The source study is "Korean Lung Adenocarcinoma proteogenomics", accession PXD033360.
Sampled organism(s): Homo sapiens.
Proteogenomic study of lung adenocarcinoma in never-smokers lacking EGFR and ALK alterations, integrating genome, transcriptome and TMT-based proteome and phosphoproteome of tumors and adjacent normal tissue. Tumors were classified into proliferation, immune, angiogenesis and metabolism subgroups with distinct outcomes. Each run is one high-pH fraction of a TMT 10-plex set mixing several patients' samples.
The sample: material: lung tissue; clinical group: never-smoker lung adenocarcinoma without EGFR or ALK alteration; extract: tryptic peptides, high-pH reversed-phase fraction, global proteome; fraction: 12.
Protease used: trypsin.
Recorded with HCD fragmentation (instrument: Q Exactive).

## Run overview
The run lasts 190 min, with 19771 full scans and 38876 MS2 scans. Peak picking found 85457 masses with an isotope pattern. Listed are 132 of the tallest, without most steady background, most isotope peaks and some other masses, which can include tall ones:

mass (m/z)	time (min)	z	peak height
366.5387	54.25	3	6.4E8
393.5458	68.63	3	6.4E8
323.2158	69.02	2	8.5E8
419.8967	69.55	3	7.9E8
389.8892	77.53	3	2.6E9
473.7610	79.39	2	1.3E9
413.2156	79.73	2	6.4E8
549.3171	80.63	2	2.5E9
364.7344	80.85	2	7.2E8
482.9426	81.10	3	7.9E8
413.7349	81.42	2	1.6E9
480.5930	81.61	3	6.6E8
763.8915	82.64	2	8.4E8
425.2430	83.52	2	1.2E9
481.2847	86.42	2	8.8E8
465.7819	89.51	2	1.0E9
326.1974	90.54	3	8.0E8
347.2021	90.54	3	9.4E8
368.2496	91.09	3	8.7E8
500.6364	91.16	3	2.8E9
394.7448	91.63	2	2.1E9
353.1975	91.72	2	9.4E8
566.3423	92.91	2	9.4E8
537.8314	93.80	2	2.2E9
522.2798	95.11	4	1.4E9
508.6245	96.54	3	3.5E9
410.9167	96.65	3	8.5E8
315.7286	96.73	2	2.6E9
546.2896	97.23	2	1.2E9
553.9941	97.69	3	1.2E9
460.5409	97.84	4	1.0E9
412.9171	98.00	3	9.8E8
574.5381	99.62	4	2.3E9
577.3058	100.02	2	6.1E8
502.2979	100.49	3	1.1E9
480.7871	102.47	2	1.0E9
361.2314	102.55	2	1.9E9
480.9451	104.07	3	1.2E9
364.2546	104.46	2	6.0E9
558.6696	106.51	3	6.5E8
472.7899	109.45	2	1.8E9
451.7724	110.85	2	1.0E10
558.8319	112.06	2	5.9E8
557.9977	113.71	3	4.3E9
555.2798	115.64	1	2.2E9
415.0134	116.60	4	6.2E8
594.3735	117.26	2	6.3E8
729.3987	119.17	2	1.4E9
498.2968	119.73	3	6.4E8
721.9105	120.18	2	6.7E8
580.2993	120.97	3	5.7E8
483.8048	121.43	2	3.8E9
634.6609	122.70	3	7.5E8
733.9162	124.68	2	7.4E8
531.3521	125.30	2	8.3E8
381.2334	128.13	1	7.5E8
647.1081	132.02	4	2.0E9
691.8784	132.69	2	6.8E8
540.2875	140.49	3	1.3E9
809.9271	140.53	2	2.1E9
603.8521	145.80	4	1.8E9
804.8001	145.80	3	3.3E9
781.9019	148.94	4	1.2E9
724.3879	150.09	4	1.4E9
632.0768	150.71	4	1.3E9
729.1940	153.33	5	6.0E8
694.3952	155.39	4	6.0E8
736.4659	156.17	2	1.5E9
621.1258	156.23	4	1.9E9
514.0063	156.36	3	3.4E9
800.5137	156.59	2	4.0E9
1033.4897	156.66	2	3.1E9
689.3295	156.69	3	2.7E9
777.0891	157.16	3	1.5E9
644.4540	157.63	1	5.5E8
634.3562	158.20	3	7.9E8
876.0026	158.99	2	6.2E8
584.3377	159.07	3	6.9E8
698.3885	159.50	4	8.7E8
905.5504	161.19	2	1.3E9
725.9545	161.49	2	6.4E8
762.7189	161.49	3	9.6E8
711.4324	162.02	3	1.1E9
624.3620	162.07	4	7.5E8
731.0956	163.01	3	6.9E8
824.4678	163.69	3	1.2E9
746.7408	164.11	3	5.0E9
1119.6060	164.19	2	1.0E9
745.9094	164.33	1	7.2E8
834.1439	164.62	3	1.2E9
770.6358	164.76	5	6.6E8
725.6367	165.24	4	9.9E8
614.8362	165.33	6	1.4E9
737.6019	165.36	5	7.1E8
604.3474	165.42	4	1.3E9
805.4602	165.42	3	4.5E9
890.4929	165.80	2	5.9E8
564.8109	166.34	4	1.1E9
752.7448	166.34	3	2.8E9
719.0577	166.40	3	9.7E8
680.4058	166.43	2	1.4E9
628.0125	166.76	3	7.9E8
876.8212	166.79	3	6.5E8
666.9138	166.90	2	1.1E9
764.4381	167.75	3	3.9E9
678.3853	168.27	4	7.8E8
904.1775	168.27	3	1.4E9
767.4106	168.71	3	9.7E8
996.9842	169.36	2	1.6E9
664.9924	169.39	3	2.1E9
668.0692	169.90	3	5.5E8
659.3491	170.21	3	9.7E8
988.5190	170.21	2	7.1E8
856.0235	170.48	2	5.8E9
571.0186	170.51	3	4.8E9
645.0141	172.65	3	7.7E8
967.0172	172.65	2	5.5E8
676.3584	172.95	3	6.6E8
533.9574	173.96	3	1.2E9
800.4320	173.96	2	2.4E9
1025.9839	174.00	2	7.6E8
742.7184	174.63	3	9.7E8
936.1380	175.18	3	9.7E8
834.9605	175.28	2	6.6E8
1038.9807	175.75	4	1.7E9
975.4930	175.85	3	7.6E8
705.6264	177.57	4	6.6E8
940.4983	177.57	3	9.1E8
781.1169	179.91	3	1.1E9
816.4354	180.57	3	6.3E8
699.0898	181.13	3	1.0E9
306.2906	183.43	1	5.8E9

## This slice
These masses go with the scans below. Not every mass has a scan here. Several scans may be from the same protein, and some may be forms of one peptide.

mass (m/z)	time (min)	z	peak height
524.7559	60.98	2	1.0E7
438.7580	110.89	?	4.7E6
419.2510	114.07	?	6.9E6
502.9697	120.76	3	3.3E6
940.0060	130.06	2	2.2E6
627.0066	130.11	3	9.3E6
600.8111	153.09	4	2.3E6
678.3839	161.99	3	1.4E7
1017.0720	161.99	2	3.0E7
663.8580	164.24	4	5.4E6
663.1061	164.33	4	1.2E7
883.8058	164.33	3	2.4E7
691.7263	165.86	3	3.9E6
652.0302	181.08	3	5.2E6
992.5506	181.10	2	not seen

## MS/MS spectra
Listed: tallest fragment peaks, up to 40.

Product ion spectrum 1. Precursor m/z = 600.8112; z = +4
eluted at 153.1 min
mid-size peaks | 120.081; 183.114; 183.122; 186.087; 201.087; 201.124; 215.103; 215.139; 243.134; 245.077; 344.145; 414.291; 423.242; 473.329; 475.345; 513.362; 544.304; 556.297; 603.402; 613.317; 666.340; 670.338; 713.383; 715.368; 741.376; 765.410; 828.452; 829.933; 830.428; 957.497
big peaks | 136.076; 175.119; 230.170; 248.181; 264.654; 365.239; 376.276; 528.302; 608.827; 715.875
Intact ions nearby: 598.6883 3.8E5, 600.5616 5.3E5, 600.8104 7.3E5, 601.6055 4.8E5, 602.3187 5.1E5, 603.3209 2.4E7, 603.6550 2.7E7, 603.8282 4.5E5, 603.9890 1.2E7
Leading candidate: [+229.1629]-YYGGAEVVDEIELLC[+57.0215]QRR as its M+1 isotope (99%)
From: Serine hydroxymethyltransferase, mitochondrial (SHMT2, P34897)
What each peak is: 175.119 [y1], 423.242 [y6^2], 544.304 [y8^2], 608.827 [y9^2], 666.340 [y10^2], 715.875 [y11^2], 765.410 [y12^2], 829.933 [y13^2], 556.297 [b2], 613.317 [b3], 670.338 [b4], 741.376 [b5], 715.368 [y5-17], 828.452 [y6-17], 957.497 [y7-17], 365.239 [a1], 528.302 [a2], 713.383 [a5], 186.087 [GGA internal], 201.087 [AE internal], 215.103 [VD internal], 215.139 [EI-28 internal], 243.134 [EI internal], 245.077 [DE internal], 344.145 [VDE internal], 136.076 [Imm-Y], 230.170 [intact tag], 830.428 [y13^2 M+1]

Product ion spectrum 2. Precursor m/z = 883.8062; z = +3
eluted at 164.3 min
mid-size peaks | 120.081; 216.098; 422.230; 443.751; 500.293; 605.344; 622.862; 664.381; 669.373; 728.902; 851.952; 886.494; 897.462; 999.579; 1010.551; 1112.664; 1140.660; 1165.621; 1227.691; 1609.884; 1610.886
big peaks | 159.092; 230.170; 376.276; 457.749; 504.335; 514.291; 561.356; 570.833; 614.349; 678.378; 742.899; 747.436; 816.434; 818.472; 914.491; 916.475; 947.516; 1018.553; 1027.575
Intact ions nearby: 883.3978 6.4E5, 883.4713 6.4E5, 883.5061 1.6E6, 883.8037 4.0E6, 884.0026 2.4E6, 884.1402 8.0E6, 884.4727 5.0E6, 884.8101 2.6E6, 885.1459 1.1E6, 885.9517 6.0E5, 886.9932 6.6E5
Leading candidate: [+229.1629]-RQEEAALLSQEFAEAWGQK[+229.1629] (99%)
From: Angiotensin-converting enzyme (ACE, P12821)
What each peak is: 376.276 [y1], 504.335 [y2], 561.356 [y3], 747.436 [y4], 818.472 [y5], 947.516 [y6], 1018.553 [y7], 1165.621 [y8], 422.230 [b5^2], 914.491 [b6], 457.749 [b6^2], 1027.575 [b7], 514.291 [b7^2], 1140.660 [b8], 570.833 [b8^2], 1227.691 [b9], 614.349 [b9^2], 678.378 [b10^2], 742.899 [b11^2], 816.434 [b12^2], 851.952 [b13^2], 916.475 [b14^2], 897.462 [b6-17], 1010.551 [b7-17], 605.344 [b9-18^2], 669.373 [b10-18^2], 886.494 [a6], 999.579 [a7], 1112.664 [a8], 216.098 [SQ internal], 120.081 [Imm-F], 159.092 [Imm-W], 230.170 [intact tag]

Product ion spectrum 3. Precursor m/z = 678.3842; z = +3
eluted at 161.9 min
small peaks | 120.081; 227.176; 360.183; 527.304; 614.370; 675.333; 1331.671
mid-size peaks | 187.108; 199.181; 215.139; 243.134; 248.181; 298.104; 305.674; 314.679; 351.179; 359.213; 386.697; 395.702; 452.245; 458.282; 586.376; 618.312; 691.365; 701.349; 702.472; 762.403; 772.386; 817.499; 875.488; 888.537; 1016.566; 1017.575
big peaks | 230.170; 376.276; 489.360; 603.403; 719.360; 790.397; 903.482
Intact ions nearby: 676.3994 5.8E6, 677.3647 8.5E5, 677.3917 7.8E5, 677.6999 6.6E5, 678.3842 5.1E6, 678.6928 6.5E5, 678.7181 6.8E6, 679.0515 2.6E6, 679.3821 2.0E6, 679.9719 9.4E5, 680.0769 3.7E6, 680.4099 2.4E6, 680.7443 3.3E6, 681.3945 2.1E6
Leading candidate: [+229.1629]-EVC[+57.0215]TALLEADVNIK[+229.1629] (99%)
From: Signal recognition particle subunit SRP54 (SRP54, P61011)
What each peak is: 376.276 [y1], 489.360 [y2], 603.403 [y3], 702.472 [y4], 817.499 [y5], 888.537 [y6], 1017.575 [y7], 359.213 [b1], 458.282 [b2], 618.312 [b3], 719.360 [b4], 790.397 [b5], 903.482 [b6], 1016.566 [b7], 1331.671 [b10], 586.376 [y3-17], 701.349 [b4-18], 772.386 [b5-18], 691.365 [a4], 762.403 [a5], 875.488 [a6], 199.181 [LL-28 internal], 215.139 [LE-28 internal], 227.176 [LL internal], 243.134 [LE internal], 230.170 [intact tag]

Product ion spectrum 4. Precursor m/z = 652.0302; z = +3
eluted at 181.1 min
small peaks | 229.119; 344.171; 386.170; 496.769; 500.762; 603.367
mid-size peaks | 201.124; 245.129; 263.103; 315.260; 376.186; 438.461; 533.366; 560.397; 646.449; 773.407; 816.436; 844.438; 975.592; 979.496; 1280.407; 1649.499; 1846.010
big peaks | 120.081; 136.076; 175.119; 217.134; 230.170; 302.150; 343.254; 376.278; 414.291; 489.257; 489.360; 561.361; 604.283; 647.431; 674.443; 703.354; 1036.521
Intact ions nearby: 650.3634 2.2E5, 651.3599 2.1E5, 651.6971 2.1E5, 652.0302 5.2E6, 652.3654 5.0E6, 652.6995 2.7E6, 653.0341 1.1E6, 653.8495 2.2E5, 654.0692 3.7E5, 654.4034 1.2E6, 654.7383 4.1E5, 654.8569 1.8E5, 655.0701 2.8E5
Leading candidate: [+229.1629]-IAFLPFGYLVDQWR (99%)
From: Angiotensin-converting enzyme (ACE, P12821)
What each peak is: 175.119 [y1], 489.257 [y3], 245.129 [y3^2], 604.283 [y4], 703.354 [y5], 816.436 [y6], 979.496 [y7], 1036.521 [y8], 343.254 [b1], 414.291 [b2], 561.361 [b3], 674.443 [b4], 975.592 [b7], 344.171 [y2-17], 315.260 [a1], 533.366 [a3], 646.449 [a4], 302.150 [PFG internal], 120.081 [Imm-F], 136.076 [Imm-Y], 230.170 [intact tag]

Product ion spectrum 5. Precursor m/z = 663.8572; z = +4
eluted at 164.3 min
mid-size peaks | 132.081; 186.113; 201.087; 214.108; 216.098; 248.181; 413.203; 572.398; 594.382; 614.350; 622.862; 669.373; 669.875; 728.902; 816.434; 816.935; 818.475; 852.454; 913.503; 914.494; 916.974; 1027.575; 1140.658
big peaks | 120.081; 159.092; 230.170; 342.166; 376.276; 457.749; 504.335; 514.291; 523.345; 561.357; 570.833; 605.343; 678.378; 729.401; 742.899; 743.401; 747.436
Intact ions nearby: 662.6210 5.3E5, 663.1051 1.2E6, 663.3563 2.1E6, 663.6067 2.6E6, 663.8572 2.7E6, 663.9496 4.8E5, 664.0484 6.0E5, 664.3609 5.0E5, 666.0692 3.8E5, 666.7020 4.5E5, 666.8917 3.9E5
Leading candidate: [+229.1629]-RQEEAALLSQEFAEAWGQK[+229.1629] as its M+3 isotope (99%)
From: Angiotensin-converting enzyme (ACE, P12821)
What each peak is: 376.276 [y1], 504.335 [y2], 561.357 [y3], 747.436 [y4], 818.475 [y5], 914.494 [b6], 457.749 [b6^2], 1027.575 [b7], 514.291 [b7^2], 1140.658 [b8], 570.833 [b8^2], 614.350 [b9^2], 678.378 [b10^2], 742.899 [b11^2], 816.434 [b12^2], 605.343 [b9-18^2], 669.373 [b10-18^2], 201.087 [EA internal], 216.098 [SQ internal], 120.081 [Imm-F], 159.092 [Imm-W], 230.170 [intact tag], 669.875 [b10-18^2 M+1], 743.401 [b11^2 M+1], 816.935 [b12^2 M+1]

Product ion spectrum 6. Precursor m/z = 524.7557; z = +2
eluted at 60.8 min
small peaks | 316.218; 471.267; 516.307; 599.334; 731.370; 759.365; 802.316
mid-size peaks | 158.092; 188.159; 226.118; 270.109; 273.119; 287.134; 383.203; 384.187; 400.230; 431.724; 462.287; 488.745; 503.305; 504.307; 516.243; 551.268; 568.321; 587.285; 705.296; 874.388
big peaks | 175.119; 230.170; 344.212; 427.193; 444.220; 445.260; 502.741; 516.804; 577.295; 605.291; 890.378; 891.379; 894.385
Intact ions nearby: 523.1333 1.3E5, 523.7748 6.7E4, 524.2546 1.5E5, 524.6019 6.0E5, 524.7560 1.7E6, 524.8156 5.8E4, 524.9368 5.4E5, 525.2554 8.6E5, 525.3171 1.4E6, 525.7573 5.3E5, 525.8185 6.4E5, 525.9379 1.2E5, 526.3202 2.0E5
Leading candidate: [+229.1629]-NTC[+57.0215]PGDR (98%)
From: Serine hydroxymethyltransferase, mitochondrial (SHMT2, P34897) (or a close relative)
What each peak is: 175.119 [y1], 444.220 [y4], 705.296 [y6], 344.212 [b1], 445.260 [b2], 605.291 [b3], 759.365 [b5], 874.388 [b6], 158.092 [y1-17], 273.119 [y2-17], 427.193 [y4-17], 587.285 [b3-18], 316.218 [a1], 577.295 [a3], 731.370 [a5], 516.243 [prec-17^2], 270.109 [PGD internal], 230.170 [intact tag]

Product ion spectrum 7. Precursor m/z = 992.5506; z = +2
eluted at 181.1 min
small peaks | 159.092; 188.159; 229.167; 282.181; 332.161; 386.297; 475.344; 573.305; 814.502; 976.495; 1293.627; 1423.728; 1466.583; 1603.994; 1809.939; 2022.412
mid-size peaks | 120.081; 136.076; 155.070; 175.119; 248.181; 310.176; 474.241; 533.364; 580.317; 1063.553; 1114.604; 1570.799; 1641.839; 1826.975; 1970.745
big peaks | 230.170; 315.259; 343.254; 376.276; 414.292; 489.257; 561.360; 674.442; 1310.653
Leading candidate: [+229.1629]-IAFIPFSYLVDQWR (90%)
From: Angiotensin-converting enzyme (ACE, P12821)
What each peak is: 175.119 [y1], 489.257 [y3], 1310.653 [y10], 1423.728 [y11], 1570.799 [y12], 1641.839 [y13], 343.254 [b1], 414.292 [b2], 561.360 [b3], 674.442 [b4], 1293.627 [y10-17], 315.259 [a1], 386.297 [a2], 533.364 [a3], 332.161 [PFS internal], 120.081 [Imm-F], 136.076 [Imm-Y], 159.092 [Imm-W], 230.170 [intact tag]

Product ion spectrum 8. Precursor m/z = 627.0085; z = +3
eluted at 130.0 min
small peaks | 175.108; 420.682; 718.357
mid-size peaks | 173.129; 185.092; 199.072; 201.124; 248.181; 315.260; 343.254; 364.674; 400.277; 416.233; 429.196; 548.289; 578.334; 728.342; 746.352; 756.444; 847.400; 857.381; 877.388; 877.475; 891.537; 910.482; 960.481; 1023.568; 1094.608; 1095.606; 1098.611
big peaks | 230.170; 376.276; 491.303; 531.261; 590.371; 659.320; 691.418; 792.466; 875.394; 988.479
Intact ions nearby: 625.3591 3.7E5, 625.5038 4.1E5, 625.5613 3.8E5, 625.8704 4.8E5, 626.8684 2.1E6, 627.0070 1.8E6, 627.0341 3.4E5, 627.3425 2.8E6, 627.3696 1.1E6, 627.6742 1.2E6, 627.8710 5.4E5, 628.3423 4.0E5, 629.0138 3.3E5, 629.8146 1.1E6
Leading candidate: [+229.1629]-GEDQSELVTTVDK[+229.1629] (99%)
From: LEM domain-containing protein 2 (LEMD2, Q8NC56)
What each peak is: 376.276 [y1], 491.303 [y2], 590.371 [y3], 691.418 [y4], 792.466 [y5], 891.537 [y6], 416.233 [b2], 531.261 [b3], 659.320 [b4], 746.352 [b5], 875.394 [b6], 988.479 [b7], 728.342 [b5-18], 857.381 [b6-18], 718.357 [a5], 847.400 [a6], 960.481 [a7], 173.129 [VT-28 internal], 201.124 [VT internal], 230.170 [intact tag]

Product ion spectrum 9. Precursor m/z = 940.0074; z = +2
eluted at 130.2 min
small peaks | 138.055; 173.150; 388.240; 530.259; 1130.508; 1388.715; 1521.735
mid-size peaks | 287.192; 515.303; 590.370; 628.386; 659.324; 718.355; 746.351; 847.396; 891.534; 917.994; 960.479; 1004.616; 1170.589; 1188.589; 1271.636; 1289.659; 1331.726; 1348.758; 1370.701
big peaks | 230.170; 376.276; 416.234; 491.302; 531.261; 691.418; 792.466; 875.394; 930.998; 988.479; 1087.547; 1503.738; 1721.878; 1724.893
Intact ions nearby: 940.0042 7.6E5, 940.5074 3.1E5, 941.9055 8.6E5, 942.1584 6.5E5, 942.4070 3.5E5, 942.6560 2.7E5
Same neutral mass as scan 8, at another charge and at about the same time. Shared peaks include that scan's b6, b7, y1, y2, y3, y4, y5 and y6.
Leading candidate: [+229.1629]-GEDQSELVTTVDK[+229.1629] (99%)
From: LEM domain-containing protein 2 (LEMD2, Q8NC56)
What each peak is: 376.276 [y1], 491.302 [y2], 590.370 [y3], 691.418 [y4], 792.466 [y5], 891.534 [y6], 1004.616 [y7], 1348.758 [y10], 287.192 [b1], 416.234 [b2], 531.261 [b3], 659.324 [b4], 746.351 [b5], 875.394 [b6], 988.479 [b7], 1087.547 [b8], 1188.589 [b9], 1388.715 [b11], 1503.738 [b12], 1331.726 [y10-17], 1170.589 [b9-18], 1271.636 [b10-18], 1370.701 [b11-18], 388.240 [a2], 718.355 [a5], 847.396 [a6], 960.479 [a7], 930.998 [prec-18^2], 230.170 [intact tag]

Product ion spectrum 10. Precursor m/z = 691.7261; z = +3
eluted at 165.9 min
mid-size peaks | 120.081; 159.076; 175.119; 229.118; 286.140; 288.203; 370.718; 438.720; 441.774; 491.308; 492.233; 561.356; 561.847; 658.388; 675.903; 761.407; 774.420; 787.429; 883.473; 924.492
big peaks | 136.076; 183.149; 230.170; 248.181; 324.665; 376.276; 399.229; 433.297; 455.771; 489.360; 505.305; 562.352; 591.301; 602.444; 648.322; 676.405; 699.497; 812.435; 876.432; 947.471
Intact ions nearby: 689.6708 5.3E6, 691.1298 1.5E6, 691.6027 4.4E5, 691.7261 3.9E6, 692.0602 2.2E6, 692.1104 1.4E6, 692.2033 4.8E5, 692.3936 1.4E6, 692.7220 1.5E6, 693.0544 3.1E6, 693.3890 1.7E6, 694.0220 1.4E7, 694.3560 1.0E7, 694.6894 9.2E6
Leading candidate: [+229.1629]-DM[+15.9949]VGLDALDAQPLLK[+229.1629] (99%)
From: Angiotensin-converting enzyme (ACE, P12821)
What each peak is: 376.276 [y1], 489.360 [y2], 602.444 [y3], 699.497 [y4], 492.233 [b2], 591.301 [b3], 648.322 [b4], 761.407 [b5], 876.432 [b6], 947.471 [b7], 812.435 [b6-64], 883.473 [b7-64], 286.140 [GLD internal], 230.170 [intact tag]

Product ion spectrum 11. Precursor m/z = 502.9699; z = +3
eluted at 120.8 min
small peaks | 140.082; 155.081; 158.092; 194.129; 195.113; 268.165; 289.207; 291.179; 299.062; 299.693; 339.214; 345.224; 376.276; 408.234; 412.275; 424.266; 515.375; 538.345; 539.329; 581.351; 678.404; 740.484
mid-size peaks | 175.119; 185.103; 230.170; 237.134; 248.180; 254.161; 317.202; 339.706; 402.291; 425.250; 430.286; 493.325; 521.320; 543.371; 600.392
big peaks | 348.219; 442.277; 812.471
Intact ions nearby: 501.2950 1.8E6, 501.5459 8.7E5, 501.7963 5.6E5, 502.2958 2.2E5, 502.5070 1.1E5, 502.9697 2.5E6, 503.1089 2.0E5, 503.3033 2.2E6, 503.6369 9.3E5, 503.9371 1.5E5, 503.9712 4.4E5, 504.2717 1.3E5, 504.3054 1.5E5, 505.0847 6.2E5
Leading candidate: [+229.1629]-SLLGPDPRPGLR (99%)
From: LEM domain-containing protein 2 (LEMD2, Q8NC56)
What each peak is: 175.119 [y1], 345.224 [y3], 442.277 [y4], 299.693 [y5^2], 348.219 [y6^2], 317.202 [b1], 430.286 [b2], 543.371 [b3], 600.392 [b4], 812.471 [b6], 158.092 [y1-17], 424.266 [y4-18], 425.250 [y4-17], 581.351 [y5-17], 291.179 [y5-17^2], 678.404 [y6-17], 339.706 [y6-17^2], 412.275 [b2-18], 289.207 [a1], 402.291 [a2], 515.375 [a3], 155.081 [GP internal], 254.161 [PR internal], 268.165 [LGP internal], 408.234 [PRPG internal], 521.320 [PRPGL internal], 230.170 [intact tag]

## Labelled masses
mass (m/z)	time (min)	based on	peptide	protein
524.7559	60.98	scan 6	[+229.1629]-NTC[+57.0215]PGDR	SHMT2 (or a close relative)
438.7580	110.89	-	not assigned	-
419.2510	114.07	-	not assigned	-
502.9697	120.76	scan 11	[+229.1629]-SLLGPDPRPGLR	LEMD2
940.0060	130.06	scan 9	[+229.1629]-GEDQSELVTTVDK[+229.1629]	LEMD2
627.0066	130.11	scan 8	[+229.1629]-GEDQSELVTTVDK[+229.1629]	LEMD2
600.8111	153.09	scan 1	[+229.1629]-YYGGAEVVDEIELLC[+57.0215]QRR as its M+1 isotope	SHMT2
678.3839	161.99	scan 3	[+229.1629]-EVC[+57.0215]TALLEADVNIK[+229.1629]	SRP54
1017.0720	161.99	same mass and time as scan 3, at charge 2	[+229.1629]-EVC[+57.0215]TALLEADVNIK[+229.1629]	SRP54
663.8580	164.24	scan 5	[+229.1629]-RQEEAALLSQEFAEAWGQK[+229.1629] as its M+3 isotope	ACE
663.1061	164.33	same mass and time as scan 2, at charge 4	[+229.1629]-RQEEAALLSQEFAEAWGQK[+229.1629]	ACE
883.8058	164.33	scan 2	[+229.1629]-RQEEAALLSQEFAEAWGQK[+229.1629]	ACE
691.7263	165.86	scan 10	[+229.1629]-DM[+15.9949]VGLDALDAQPLLK[+229.1629]	ACE
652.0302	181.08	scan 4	[+229.1629]-IAFLPFGYLVDQWR	ACE
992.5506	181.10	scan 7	[+229.1629]-IAFIPFSYLVDQWR	ACE

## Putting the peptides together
- Scans 1 and 6: 2 peptides of Serine hydroxymethyltransferase, mitochondrial (SHMT2, P34897). These scans cover residues 105-122 and 410-416 of its 504 residues. 1 of the peptides could also come from a close relative.
- Scans 2, 4, 5, 7 and 10: 4 peptides of Angiotensin-converting enzyme (ACE, P12821). These scans cover residues 82-100, 462-475, 587-601 and 1060-1073 of its 1306 residues.
- Scans 8, 9 and 11: 2 peptides of LEM domain-containing protein 2 (LEMD2, Q8NC56). These scans cover residues 175-186 and 340-352 of its 503 residues.